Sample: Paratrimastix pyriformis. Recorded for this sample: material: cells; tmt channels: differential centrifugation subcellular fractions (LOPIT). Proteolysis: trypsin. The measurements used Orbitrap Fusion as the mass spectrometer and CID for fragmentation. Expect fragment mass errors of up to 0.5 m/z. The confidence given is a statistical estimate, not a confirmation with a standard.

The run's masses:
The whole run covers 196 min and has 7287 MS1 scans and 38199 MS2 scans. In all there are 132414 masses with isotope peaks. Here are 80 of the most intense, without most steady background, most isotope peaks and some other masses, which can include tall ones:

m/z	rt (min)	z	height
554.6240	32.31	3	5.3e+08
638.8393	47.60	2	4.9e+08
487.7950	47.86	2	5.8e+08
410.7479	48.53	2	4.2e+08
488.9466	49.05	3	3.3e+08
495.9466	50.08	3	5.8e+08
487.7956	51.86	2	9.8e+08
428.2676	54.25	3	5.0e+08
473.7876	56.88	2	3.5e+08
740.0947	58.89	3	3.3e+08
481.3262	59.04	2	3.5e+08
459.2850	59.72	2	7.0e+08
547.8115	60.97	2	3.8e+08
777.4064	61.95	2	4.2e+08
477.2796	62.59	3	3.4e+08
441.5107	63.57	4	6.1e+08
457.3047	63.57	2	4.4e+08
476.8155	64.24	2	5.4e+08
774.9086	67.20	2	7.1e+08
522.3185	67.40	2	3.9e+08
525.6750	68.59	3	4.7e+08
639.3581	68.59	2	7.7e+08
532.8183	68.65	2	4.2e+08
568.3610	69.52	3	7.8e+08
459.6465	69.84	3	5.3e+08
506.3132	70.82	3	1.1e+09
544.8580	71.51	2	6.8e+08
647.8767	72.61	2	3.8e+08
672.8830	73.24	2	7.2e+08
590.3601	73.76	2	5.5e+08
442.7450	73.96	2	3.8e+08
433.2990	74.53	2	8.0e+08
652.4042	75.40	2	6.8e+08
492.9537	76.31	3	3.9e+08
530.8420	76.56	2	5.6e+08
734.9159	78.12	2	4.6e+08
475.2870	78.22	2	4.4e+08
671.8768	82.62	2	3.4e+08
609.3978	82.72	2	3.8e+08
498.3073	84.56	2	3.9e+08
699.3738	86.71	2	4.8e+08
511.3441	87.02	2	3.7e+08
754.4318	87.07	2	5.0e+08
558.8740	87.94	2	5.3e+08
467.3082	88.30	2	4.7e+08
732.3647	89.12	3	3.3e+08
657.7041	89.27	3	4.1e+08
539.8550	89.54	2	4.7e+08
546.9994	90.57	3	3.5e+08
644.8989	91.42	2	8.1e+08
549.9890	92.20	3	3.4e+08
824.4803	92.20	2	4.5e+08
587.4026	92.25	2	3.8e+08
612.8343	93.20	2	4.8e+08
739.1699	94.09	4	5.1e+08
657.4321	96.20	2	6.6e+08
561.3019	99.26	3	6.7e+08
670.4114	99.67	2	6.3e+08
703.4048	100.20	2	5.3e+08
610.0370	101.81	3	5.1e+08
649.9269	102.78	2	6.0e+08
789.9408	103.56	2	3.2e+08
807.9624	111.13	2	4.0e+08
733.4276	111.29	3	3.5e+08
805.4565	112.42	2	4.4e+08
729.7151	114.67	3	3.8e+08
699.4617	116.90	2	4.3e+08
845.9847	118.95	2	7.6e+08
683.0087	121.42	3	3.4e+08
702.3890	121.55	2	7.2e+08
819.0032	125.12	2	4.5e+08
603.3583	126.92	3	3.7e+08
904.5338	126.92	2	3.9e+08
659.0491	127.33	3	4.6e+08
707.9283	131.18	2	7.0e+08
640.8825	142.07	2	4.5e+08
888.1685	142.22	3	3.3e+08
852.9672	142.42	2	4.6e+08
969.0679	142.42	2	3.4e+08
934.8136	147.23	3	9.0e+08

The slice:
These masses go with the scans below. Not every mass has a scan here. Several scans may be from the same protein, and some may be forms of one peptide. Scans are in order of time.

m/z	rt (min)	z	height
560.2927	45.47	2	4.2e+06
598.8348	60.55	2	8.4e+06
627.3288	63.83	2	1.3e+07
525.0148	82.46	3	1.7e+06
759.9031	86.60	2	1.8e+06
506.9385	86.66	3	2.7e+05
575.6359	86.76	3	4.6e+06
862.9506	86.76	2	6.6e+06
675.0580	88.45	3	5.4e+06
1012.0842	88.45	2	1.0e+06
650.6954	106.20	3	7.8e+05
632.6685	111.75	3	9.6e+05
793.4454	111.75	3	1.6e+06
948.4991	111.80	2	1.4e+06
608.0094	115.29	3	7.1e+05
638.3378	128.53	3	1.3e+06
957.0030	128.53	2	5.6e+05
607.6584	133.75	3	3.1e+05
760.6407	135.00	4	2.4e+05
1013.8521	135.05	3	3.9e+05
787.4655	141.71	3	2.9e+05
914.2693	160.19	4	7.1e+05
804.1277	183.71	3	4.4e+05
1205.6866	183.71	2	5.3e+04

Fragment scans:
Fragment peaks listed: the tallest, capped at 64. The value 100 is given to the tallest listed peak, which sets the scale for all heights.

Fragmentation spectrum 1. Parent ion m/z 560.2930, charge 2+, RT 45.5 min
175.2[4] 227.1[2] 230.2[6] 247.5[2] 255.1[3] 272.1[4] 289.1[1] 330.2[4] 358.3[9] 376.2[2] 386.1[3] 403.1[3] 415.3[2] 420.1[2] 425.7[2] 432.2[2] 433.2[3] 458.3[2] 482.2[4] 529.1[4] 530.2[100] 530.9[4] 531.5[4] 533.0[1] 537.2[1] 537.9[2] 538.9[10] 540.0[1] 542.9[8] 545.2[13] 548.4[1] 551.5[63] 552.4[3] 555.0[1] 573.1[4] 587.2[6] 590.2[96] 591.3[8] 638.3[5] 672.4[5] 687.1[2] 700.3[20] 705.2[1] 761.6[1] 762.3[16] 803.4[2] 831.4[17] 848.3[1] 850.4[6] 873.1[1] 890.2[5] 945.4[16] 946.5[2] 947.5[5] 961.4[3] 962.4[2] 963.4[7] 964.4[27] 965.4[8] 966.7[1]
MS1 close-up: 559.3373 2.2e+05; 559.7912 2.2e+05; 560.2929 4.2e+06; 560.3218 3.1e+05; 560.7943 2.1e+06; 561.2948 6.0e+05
Explained peaks:
175.2	y1
289.1	y2
420.1	y3
590.2	y5
762.3	y7
358.3	b1
415.3	b2
530.2	b3
587.2	b4
700.3	b5
831.4	b6
945.4	b7
403.1	y3-17
573.1	y5-17
330.2	a1
551.5	precursor-18^2
591.3	y5 iso1
946.5	b7 iso1
Candidate: (+229.16)-QGDGLMNR, confident, 99%
Source protein: 26S proteasome non-ATPase regulatory subunit 6 (PAPYR_412, A0ABQ8UVM7)

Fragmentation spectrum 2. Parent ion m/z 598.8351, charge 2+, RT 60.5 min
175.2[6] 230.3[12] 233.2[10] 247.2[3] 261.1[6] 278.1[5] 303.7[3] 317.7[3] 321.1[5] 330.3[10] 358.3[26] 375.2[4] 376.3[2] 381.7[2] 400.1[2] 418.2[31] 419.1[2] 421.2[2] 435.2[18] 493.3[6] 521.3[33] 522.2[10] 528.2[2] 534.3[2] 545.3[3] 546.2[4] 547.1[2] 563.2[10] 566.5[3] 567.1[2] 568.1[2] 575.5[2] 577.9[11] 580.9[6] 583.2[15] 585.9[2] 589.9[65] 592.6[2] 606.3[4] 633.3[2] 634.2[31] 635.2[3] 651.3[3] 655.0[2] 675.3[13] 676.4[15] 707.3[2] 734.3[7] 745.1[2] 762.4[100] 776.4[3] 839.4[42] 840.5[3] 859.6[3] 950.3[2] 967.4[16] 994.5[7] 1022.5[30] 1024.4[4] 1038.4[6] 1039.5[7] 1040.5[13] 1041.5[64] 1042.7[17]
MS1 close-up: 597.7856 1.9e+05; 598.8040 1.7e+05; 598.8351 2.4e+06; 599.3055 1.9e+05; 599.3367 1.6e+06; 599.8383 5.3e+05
Explained peaks:
175.2	y1
435.2	y3
563.2	y4
676.4	y5
839.4	y6
358.3	b1
521.3	b2
634.2	b3
762.4	b4
859.6	b5
1022.5	b6
321.1	y2-17
418.2	y3-17
545.3	y4-18
546.2	y4-17
493.3	a2
606.3	a3
589.9	precursor-18^2
419.1	y3-17 iso1
522.2	b2 iso1
547.1	y4-17 iso1
635.2	b3 iso1
840.5	y6 iso1
Candidate: (+229.16)-QYIQPYR, confident, 99%
Source protein: 26S proteasome non-ATPase regulatory subunit 6 (PAPYR_412, A0ABQ8UVM7)

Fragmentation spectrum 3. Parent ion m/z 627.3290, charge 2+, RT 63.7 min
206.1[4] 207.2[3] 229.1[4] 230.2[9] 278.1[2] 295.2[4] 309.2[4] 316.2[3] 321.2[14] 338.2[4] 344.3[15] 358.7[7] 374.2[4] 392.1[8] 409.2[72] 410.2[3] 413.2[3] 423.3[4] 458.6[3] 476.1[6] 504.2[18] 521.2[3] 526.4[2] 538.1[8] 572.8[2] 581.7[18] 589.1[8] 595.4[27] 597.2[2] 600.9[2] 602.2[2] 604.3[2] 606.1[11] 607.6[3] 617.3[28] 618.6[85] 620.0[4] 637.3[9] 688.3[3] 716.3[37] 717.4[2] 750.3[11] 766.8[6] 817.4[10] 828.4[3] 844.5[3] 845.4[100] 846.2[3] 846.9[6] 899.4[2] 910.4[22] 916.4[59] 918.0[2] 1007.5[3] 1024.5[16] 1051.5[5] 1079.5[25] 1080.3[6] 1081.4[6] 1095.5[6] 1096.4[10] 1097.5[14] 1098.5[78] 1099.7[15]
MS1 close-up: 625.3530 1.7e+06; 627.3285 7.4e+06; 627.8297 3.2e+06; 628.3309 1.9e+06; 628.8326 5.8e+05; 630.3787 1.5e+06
Explained peaks:
338.2	y2
409.2	y3
538.1	y4
637.3	y5
750.3	y6
910.4	y7
344.3	b1
504.2	b2
617.3	b3
716.3	b4
845.4	b5
916.4	b6
1079.5	b7
321.2	y2-17
392.1	y3-17
521.2	y4-17
828.4	b5-17
899.4	b6-17
316.2	a1
817.4	a5
1051.5	a7
618.6	precursor-18^2
410.2	y3 iso1
717.4	b4 iso1
846.2	b5 iso1
1080.3	b7 iso1
Candidate: (+229.16)-NC(+57.02)IVEAYR, confident, 99%
Source protein: 26S proteasome non-ATPase regulatory subunit 6 (PAPYR_412, A0ABQ8UVM7)

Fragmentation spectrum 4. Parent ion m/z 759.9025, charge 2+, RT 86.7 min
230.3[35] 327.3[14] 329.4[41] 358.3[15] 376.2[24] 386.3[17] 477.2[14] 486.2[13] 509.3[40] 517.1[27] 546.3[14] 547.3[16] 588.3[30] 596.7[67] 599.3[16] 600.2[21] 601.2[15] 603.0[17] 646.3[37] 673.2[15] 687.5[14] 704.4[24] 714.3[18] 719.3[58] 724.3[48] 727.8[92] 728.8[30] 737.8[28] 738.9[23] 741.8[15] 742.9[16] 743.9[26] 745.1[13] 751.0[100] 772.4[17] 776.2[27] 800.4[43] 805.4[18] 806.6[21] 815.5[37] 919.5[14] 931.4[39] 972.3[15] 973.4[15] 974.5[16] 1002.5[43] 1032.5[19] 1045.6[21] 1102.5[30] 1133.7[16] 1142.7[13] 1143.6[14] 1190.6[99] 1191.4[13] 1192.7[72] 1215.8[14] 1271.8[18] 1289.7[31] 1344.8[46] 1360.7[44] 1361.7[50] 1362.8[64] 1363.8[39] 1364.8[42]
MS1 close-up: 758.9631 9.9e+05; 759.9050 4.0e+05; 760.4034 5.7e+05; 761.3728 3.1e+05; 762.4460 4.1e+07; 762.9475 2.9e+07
Explained peaks:
646.3	y6
800.4	y8
931.4	y9
1002.5	y10
1190.6	y12
329.4	b1
386.3	b2
588.3	b4
719.3	b5
776.2	b6
974.5	b8
1045.6	b9
1102.5	b10
1344.8	b12
358.3	a2
751.0	precursor-18^2
Candidate: (+229.16)-VGMAMGPTAGIER, confident, 99%
Source protein: VPS13-like middle region domain-containing protein (PAPYR_8520, A0ABQ8UDX8)

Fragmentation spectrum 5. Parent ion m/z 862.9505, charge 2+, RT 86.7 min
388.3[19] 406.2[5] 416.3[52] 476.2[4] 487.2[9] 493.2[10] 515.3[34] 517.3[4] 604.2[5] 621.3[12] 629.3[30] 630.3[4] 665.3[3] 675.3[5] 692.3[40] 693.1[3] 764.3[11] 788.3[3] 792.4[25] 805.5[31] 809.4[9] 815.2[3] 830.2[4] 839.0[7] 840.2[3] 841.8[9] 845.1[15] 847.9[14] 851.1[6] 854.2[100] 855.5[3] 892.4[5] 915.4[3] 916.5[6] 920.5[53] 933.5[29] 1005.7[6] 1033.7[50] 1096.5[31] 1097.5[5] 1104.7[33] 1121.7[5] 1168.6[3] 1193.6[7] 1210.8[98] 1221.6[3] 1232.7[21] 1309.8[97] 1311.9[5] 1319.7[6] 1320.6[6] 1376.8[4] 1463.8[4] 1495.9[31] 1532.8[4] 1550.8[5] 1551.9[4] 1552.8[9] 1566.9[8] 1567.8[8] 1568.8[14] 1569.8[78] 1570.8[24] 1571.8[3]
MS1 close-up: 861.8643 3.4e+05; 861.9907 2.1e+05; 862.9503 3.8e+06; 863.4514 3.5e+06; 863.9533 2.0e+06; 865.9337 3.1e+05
Explained peaks:
406.2	y4
493.2	y5
621.3	y6
692.3	y7
805.5	y8
933.5	y9
1096.5	y10
1210.8	y11
1309.8	y12
416.3	b1
515.3	b2
629.3	b3
792.4	b4
920.5	b5
1033.7	b6
1104.7	b7
1232.7	b8
1319.7	b9
1376.8	b10
1463.8	b11
1550.8	b12
476.2	y5-17
604.2	y6-17
675.3	y7-17
788.3	y8-17
915.4	y9-18
916.5	y9-17
1193.6	y11-17
1532.8	b12-18
388.3	a1
487.2	a2
764.3	a4
892.4	a5
854.2	precursor-18^2
630.3	b3 iso1
693.1	y7 iso1
1097.5	y10 iso1
1320.6	b9 iso1
1551.9	b12 iso1
Candidate: (+229.16)-WVNYQIAQSGSSR, confident, 99%
Source protein: 26S proteasome non-ATPase regulatory subunit 6 (PAPYR_412, A0ABQ8UVM7)

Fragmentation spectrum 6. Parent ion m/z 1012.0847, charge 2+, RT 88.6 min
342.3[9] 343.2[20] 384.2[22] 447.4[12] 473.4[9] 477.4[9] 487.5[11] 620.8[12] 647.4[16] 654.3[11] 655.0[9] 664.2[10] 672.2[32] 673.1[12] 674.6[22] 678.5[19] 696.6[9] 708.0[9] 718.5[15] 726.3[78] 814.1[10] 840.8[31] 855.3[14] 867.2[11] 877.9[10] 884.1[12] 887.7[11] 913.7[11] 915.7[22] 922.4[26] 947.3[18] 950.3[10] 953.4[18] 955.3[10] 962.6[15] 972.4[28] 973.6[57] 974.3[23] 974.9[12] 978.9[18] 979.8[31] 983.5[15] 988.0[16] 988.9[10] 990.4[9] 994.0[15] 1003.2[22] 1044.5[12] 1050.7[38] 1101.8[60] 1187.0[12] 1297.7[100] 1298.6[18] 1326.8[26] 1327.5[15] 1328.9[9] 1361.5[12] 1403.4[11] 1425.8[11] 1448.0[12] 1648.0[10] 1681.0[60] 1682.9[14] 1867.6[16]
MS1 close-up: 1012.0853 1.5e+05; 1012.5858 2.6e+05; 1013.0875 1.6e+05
Explained peaks:
447.4	y2
647.4	y4
718.5	y5
973.6	y8
1044.5	y9
1101.8	y10
1297.7	y12
1425.8	y14
1681.0	y17
840.8	y17^2
343.2	b1
726.3	b6
922.4	b8
979.8	b9
1050.7	b10
1448.0	b15
1648.0	b17
1003.2	precursor-18^2
1298.6	y12 iso1
Candidate: (+229.16)-LPASGAPVGAPASAAEAK(+229.16), confident, 99%
Source protein: 26S proteasome non-ATPase regulatory subunit 6 (PAPYR_412, A0ABQ8UVM7)

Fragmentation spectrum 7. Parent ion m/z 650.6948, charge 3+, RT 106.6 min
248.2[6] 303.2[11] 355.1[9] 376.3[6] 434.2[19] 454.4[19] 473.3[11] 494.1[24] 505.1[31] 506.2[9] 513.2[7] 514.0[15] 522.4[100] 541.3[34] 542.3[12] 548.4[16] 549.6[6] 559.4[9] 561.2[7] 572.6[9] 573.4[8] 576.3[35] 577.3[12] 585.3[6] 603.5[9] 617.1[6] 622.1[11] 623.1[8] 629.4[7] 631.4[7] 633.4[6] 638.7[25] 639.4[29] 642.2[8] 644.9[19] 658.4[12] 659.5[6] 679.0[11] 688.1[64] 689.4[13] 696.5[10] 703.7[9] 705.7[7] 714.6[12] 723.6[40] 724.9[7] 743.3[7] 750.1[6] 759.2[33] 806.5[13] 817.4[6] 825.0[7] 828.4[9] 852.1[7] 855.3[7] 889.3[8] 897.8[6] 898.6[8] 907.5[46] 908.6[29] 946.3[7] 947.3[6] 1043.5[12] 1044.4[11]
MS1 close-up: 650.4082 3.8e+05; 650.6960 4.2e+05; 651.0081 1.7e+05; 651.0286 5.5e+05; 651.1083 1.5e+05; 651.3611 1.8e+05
Explained peaks:
303.2	y2
434.2	y3
505.1	y4
576.3	y5
689.4	y6
817.4	y7
946.3	y8
1043.5	y9
522.4	y9^2
572.6	y10^2
541.3	b3
806.5	b6
907.5	b7
631.4	b10^2
688.1	b11^2
723.6	b12^2
759.2	b13^2
696.5	y13-18^2
679.0	b11-18^2
714.6	b12-18^2
644.9	precursor-18^3
506.2	y4 iso1
542.3	b3 iso1
577.3	y5 iso1
908.6	b7 iso1
Candidate: (+229.16)-PTLPPATPEQLAAMQR, confident, 99%
Source protein: 26S proteasome non-ATPase regulatory subunit 6 (PAPYR_412, A0ABQ8UVM7)

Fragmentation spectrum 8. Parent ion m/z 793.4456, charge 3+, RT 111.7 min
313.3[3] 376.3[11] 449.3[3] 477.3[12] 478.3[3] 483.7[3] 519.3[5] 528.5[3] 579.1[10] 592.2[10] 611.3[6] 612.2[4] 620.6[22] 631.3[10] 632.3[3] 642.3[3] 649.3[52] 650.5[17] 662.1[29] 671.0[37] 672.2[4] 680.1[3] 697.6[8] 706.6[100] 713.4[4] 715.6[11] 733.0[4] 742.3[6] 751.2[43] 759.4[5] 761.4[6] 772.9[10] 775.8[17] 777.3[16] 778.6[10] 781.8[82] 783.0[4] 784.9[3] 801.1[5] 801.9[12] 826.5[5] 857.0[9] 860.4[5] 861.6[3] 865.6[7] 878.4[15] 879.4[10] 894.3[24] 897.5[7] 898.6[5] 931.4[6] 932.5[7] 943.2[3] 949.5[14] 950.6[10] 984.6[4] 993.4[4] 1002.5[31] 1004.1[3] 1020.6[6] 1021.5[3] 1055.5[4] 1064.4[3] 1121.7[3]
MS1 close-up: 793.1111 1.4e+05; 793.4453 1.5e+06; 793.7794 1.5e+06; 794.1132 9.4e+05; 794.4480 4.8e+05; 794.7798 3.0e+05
Explained peaks:
376.3	y1
477.3	y2
592.2	y3
649.3	y4
777.3	y5
878.4	y6
949.5	y7
1020.6	y8
662.1	y11^2
642.3	b4
713.4	b5
826.5	b6
897.5	b7
984.6	b8
1055.5	b9
579.1	b10^2
715.6	b13^2
751.2	b14^2
801.9	b15^2
865.6	b16^2
894.3	b17^2
631.3	y4-18
759.4	y5-18
931.4	y7-18
671.0	b12-18^2
706.6	b13-18^2
1002.5	b19^2 or y8-18
478.3	y2 iso1
650.5	y4 iso1
879.4	y6 iso1
898.6	b7 iso1
950.6	y7 iso1
1021.5	y8 iso1
Candidate: (+229.16)-IEGIALASATTTAATQGDTK(+229.16), confident, 99%
Source protein: VPS13-like middle region domain-containing protein (PAPYR_8520, A0ABQ8UDX8)

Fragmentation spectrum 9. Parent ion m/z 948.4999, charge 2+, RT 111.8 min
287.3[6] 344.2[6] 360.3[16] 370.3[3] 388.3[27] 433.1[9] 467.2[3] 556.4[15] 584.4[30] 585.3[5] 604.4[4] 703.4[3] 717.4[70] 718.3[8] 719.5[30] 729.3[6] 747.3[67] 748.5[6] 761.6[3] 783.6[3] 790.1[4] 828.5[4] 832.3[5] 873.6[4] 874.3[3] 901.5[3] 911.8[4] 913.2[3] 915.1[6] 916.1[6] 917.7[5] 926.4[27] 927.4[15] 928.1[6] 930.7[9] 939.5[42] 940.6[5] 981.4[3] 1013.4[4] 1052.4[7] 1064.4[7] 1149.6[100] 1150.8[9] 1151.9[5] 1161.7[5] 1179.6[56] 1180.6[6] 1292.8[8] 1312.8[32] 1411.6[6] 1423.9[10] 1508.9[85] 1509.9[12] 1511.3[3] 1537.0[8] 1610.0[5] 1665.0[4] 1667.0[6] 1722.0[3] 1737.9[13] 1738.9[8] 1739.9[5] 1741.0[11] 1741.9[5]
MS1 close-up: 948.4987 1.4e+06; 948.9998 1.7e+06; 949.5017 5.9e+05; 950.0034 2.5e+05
Explained peaks:
604.4	y5
717.4	y6
832.3	y7
1052.4	y9
1149.6	y10
1312.8	y11
1411.6	y12
1508.9	y13
1610.0	y14
287.3	b1
388.3	b2
584.4	b4
747.3	b5
901.5	b7
1064.4	b8
1179.6	b9
1292.8	b10
1423.9	b11
1537.0	b12
1665.0	b13
1722.0	b14
370.3	b2-18
467.2	b3-18
729.3	b5-18
1161.7	b9-18
556.4	a4
719.5	a5
873.6	a7
360.3	y3 or a2
939.5	precursor-18^2
585.3	b4 iso1
718.3	y6 iso1
1150.8	y10 iso1
1180.6	b9 iso1
1509.9	y13 iso1
Candidate: (+229.16)-GTPVYPGYDLMIQGR, confident, 99%
Source protein: VPS13-like middle region domain-containing protein (PAPYR_8520, A0ABQ8UDX8)

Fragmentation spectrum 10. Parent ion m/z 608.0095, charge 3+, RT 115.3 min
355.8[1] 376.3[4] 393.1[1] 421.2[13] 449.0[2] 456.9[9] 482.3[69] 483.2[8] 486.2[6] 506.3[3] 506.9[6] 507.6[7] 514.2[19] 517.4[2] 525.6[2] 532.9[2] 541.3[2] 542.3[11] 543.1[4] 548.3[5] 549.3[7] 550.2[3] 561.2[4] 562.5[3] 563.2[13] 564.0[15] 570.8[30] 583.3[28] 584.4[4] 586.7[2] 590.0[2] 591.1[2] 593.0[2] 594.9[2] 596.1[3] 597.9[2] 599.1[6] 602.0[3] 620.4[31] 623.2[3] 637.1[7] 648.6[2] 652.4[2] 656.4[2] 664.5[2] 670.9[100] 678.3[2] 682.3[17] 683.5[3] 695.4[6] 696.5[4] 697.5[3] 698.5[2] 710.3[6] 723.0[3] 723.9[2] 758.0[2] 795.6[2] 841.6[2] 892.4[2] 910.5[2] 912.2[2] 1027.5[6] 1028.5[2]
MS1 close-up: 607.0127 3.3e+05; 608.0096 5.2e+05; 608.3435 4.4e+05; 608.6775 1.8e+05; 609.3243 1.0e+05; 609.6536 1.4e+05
Explained peaks:
482.3	y4
583.3	y5
910.5	y8
542.3	b4
421.2	b7^2
456.9	b8^2
1027.5	b9
514.2	b9^2
570.8	b10^2
620.4	b11^2
670.9	b12^2
682.3	y6 or a6
483.2	y4 iso1
543.1	b4 iso1
584.4	y5 iso1
1028.5	b9 iso1
Candidate: (+229.16)-GSPAPAMADLVTPPLR, confident, 99%
Source protein: VPS13-like middle region domain-containing protein (PAPYR_8520, A0ABQ8UDX8)

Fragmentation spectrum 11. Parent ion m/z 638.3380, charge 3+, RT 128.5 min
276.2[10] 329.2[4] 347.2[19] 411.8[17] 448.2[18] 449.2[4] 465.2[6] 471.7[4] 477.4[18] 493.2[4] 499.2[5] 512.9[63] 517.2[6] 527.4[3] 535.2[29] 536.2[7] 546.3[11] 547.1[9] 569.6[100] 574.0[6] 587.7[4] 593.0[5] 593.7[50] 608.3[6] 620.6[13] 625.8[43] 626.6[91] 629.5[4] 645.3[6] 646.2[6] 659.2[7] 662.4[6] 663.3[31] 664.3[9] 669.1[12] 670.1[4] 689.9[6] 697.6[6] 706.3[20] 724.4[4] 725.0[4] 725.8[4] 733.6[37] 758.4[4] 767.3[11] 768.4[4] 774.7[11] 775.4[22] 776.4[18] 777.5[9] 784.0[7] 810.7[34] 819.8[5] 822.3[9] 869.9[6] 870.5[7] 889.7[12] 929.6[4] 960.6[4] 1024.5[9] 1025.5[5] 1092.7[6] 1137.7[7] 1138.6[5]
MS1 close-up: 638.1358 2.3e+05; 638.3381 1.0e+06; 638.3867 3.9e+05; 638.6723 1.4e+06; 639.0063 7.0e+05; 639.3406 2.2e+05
Explained peaks:
276.2	y2
347.2	y3
448.2	y4
535.2	y5
663.3	y6
960.6	y9
574.0	y10^2
767.3	b5
477.4	b6^2
1024.5	b7
512.9	b7^2
1137.7	b8
569.6	b8^2
625.8	b9^2
689.9	b10^2
733.6	b11^2
784.0	b12^2
869.9	b14^2
329.2	y3-18
645.3	y6-18
758.4	y7-18
724.4	b11-18^2
810.7	b13-18^2
449.2	y4 iso1
536.2	y5 iso1
664.3	y6 iso1
768.4	b5 iso1
1025.5	b7 iso1
1138.6	b8 iso1
Candidate: (+229.16)-DTSYAWALIQSTATR, confident, 99%
Source protein: VPS13-like middle region domain-containing protein (PAPYR_8520, A0ABQ8UDX8)

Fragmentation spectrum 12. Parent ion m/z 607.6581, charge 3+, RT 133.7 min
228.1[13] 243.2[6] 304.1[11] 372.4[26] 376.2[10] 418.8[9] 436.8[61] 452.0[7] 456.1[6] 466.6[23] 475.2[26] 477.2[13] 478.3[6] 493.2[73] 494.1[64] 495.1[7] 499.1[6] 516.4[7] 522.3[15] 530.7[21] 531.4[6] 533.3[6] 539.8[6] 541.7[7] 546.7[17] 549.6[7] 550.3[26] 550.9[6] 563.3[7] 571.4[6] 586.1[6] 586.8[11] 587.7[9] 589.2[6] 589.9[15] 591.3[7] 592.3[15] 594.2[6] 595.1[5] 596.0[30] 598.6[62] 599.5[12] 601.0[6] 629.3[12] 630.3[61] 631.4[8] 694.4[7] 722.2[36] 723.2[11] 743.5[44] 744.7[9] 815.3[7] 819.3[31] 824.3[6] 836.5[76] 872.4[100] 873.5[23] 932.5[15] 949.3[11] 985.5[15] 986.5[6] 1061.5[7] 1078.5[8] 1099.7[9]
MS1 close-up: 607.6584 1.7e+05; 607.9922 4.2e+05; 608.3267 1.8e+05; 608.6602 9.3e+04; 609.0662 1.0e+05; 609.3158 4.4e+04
Explained peaks:
304.1	y2
494.1	y3
722.2	y5
418.8	y6^2
949.3	y7
475.2	y7^2
1078.5	y8
539.8	y8^2
596.0	y9^2
630.3	b4
743.5	b5
372.4	b5^2
872.4	b6
436.8	b6^2
985.5	b7
493.2	b7^2
1099.7	b8
550.3	b8^2
477.2	y3-17
591.3	y4-18
530.7	y8-18^2
495.1	y3 iso1
631.4	b4 iso1
723.2	y5 iso1
873.5	b6 iso1
986.5	b7 iso1
Candidate: (+229.16)-AESLLELNIDW(+3.99)ER, fairly confident, 90%
Source protein: 26S proteasome non-ATPase regulatory subunit 6 (PAPYR_412, A0ABQ8UVM7)

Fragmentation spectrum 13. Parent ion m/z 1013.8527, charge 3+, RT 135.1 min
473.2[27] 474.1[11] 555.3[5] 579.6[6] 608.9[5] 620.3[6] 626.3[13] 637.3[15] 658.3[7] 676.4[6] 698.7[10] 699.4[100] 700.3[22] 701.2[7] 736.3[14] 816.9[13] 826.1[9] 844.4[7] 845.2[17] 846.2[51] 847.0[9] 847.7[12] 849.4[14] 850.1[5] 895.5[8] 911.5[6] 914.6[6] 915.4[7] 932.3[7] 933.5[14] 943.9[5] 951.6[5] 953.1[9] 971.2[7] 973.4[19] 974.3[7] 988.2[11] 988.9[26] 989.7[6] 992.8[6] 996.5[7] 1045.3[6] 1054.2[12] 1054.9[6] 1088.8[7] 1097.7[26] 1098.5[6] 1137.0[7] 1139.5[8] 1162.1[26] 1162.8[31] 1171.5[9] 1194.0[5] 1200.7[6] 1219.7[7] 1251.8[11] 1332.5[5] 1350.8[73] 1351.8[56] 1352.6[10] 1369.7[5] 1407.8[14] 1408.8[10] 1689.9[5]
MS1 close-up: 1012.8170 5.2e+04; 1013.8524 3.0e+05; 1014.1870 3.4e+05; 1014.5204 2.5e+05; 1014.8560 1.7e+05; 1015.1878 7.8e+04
Explained peaks:
473.2	y2
699.4	y4
933.5	y6
816.9	y13^2
1689.9	y14
845.2	y14^2
951.6	y16^2
620.3	b4
895.5	b7
1251.8	b10
626.3	b10^2
1350.8	b11
1407.8	b12
953.1	b17^2
988.9	b18^2
1054.2	b19^2
1097.7	b20^2
1171.5	b21^2
1219.7	b22^2
915.4	y6-18
943.9	b17-18^2
1162.1	b21-18^2
474.1	y2 iso1
700.3	y4 iso1
1351.8	b11 iso1
1408.8	b12 iso1
Candidate: (+229.16)-FATATSSDQLVGPGEDVAMSFPEPK(+229.16), fairly confident, 90%
Source protein: VPS13-like middle region domain-containing protein (PAPYR_8520, A0ABQ8UDX8)

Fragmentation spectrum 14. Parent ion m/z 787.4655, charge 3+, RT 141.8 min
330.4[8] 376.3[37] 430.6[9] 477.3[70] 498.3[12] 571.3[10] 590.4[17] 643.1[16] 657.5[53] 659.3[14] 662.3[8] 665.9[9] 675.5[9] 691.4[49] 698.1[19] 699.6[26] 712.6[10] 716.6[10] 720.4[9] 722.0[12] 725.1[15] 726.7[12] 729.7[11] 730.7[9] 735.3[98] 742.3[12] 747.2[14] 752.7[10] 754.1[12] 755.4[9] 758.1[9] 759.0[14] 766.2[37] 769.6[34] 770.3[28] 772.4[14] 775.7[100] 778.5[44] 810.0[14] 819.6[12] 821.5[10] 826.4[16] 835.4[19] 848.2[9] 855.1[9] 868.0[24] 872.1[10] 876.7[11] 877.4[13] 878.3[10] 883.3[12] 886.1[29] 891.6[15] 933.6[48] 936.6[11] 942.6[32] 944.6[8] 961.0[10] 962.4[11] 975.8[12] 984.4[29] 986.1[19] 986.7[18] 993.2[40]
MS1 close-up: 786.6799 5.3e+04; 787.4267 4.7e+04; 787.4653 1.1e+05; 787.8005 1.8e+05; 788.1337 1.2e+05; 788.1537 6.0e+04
Explained peaks:
376.3	y1
477.3	y2
590.4	y3
691.4	y4
778.5	y5
891.6	y6
735.3	b11^2
835.4	b13^2
886.1	b14^2
942.6	b15^2
993.2	b16^2
944.6	y7-18
933.6	b15-18^2
Candidate: (+229.16)-LRLDDDQLSLALSTLTK(+229.16), confident, 99%
Source protein: VPS13-like middle region domain-containing protein (PAPYR_8520, A0ABQ8UDX8)

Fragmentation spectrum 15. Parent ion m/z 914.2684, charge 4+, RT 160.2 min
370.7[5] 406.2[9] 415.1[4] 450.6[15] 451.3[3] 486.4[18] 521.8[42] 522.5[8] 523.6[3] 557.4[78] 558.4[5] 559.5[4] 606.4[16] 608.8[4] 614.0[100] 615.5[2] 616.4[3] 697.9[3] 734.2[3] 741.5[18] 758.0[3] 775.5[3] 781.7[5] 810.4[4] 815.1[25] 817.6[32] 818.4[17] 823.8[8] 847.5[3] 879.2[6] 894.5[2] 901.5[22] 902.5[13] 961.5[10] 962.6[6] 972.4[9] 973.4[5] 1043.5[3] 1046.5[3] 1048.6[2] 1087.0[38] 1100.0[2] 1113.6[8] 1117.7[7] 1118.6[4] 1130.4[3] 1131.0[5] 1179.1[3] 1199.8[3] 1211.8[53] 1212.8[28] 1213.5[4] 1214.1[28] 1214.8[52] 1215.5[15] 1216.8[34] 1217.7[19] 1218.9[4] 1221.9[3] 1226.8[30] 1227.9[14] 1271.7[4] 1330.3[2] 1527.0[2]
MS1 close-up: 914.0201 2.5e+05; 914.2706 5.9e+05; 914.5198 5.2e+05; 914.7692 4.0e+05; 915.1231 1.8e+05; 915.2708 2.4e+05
Explained peaks:
901.5	y9
972.4	y10
1043.5	y11
1211.8	y13
606.4	y13^2
1087.0	y23^2
1130.4	y24^2
1214.1	y26^2
486.4	b8^2
521.8	b9^2
1113.6	b10
557.4	b10^2
1226.8	b11
614.0	b11^2
1221.9	b24^2
741.5	b5-17 or b14^2
902.5	y9 iso1
973.4	y10 iso1
1212.8	y13 iso1
1227.9	b11 iso1
Candidate: (+229.16)-DLQATAAAAALPASPLPTPTLAAVPAAAPASLSSALR with an M+1 precursor, fairly confident, 90%
Source protein: VPS13-like middle region domain-containing protein (PAPYR_8520, A0ABQ8UDX8)

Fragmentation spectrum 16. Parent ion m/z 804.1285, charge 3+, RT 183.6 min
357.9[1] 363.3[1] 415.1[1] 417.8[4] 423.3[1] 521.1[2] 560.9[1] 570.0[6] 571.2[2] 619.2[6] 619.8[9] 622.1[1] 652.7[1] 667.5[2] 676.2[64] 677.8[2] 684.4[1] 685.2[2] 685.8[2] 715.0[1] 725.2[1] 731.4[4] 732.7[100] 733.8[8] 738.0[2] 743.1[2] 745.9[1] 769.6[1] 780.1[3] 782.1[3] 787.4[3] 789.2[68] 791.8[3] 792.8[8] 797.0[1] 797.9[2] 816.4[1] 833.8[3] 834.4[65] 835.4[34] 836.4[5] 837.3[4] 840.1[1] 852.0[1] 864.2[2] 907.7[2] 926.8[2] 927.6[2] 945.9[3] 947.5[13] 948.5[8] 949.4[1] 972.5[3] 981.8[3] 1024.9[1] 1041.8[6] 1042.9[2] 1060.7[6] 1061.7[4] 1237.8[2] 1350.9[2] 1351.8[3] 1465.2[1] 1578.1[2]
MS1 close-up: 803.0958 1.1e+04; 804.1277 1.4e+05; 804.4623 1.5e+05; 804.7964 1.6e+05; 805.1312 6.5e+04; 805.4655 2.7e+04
Explained peaks:
834.4	y8
417.8	y8^2
947.5	y9
1060.7	y10
685.8	y13^2
926.8	b6
1041.8	b7
1237.8	b9
619.8	b9^2
1350.9	b10
676.2	b10^2
732.7	b11^2
789.2	b12^2
945.9	b15^2
1351.8	y13-18
780.1	b12-18^2
835.4	y8 iso1
948.5	y9 iso1
1042.9	b7 iso1
1061.7	y10 iso1
Candidate: (+229.16)-LDLLLEDPVLLLPESASSTR, confident, 99%
Source protein: VPS13-like middle region domain-containing protein (PAPYR_8520, A0ABQ8UDX8)

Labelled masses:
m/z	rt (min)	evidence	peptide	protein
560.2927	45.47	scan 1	(+229.16)-QGDGLMNR	26S proteasome non-ATPase regulatory subunit 6 (A0ABQ8UVM7)
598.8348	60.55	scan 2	(+229.16)-QYIQPYR	26S proteasome non-ATPase regulatory subunit 6 (A0ABQ8UVM7)
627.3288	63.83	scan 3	(+229.16)-NC(+57.02)IVEAYR	26S proteasome non-ATPase regulatory subunit 6 (A0ABQ8UVM7)
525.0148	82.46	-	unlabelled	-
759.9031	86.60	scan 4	(+229.16)-VGMAMGPTAGIER	VPS13-like middle region domain-containing protein (A0ABQ8UDX8)
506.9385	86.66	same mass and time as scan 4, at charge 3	(+229.16)-VGMAMGPTAGIER	VPS13-like middle region domain-containing protein (A0ABQ8UDX8)
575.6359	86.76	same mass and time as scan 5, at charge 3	(+229.16)-WVNYQIAQSGSSR	26S proteasome non-ATPase regulatory subunit 6 (A0ABQ8UVM7)
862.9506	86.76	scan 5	(+229.16)-WVNYQIAQSGSSR	26S proteasome non-ATPase regulatory subunit 6 (A0ABQ8UVM7)
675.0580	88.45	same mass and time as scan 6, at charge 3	(+229.16)-LPASGAPVGAPASAAEAK(+229.16)	26S proteasome non-ATPase regulatory subunit 6 (A0ABQ8UVM7)
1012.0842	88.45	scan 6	(+229.16)-LPASGAPVGAPASAAEAK(+229.16)	26S proteasome non-ATPase regulatory subunit 6 (A0ABQ8UVM7)
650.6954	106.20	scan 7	(+229.16)-PTLPPATPEQLAAMQR	26S proteasome non-ATPase regulatory subunit 6 (A0ABQ8UVM7)
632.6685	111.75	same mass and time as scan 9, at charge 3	(+229.16)-GTPVYPGYDLMIQGR	VPS13-like middle region domain-containing protein (A0ABQ8UDX8)
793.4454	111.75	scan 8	(+229.16)-IEGIALASATTTAATQGDTK(+229.16)	VPS13-like middle region domain-containing protein (A0ABQ8UDX8)
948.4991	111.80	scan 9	(+229.16)-GTPVYPGYDLMIQGR	VPS13-like middle region domain-containing protein (A0ABQ8UDX8)
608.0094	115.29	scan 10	(+229.16)-GSPAPAMADLVTPPLR	VPS13-like middle region domain-containing protein (A0ABQ8UDX8)
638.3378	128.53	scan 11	(+229.16)-DTSYAWALIQSTATR	VPS13-like middle region domain-containing protein (A0ABQ8UDX8)
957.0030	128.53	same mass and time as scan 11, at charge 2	(+229.16)-DTSYAWALIQSTATR	VPS13-like middle region domain-containing protein (A0ABQ8UDX8)
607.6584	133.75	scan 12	(+229.16)-AESLLELNIDW(+3.99)ER	26S proteasome non-ATPase regulatory subunit 6 (A0ABQ8UVM7)
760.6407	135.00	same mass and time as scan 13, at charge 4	(+229.16)-FATATSSDQLVGPGEDVAMSFPEPK(+229.16)	VPS13-like middle region domain-containing protein (A0ABQ8UDX8)
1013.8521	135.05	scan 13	(+229.16)-FATATSSDQLVGPGEDVAMSFPEPK(+229.16)	VPS13-like middle region domain-containing protein (A0ABQ8UDX8)
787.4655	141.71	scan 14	(+229.16)-LRLDDDQLSLALSTLTK(+229.16)	VPS13-like middle region domain-containing protein (A0ABQ8UDX8)
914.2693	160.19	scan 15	(+229.16)-DLQATAAAAALPASPLPTPTLAAVPAAAPASLSSALR with an M+1 precursor	VPS13-like middle region domain-containing protein (A0ABQ8UDX8)
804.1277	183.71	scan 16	(+229.16)-LDLLLEDPVLLLPESASSTR	VPS13-like middle region domain-containing protein (A0ABQ8UDX8)
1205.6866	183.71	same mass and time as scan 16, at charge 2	(+229.16)-LDLLLEDPVLLLPESASSTR	VPS13-like middle region domain-containing protein (A0ABQ8UDX8)

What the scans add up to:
- Scans 1, 2, 3, 5, 6, 7 and 12: 7 peptides of 26S proteasome non-ATPase regulatory subunit 6 (PAPYR_412, A0ABQ8UVM7). These scans cover residues 52-64, 156-171, 194-211, 302-314, 444-450, 489-496 and 510-517 of its 525 residues.
- Scans 4, 8, 9, 10, 11, 13, 14, 15 and 16: 9 peptides of VPS13-like middle region domain-containing protein (PAPYR_8520, A0ABQ8UDX8). These scans cover residues 481-495, 517-531, 552-571, 612-631, 755-771, 1006-1021, 1101-1113, 1550-1586 and 1619-1643 of its 1712 residues.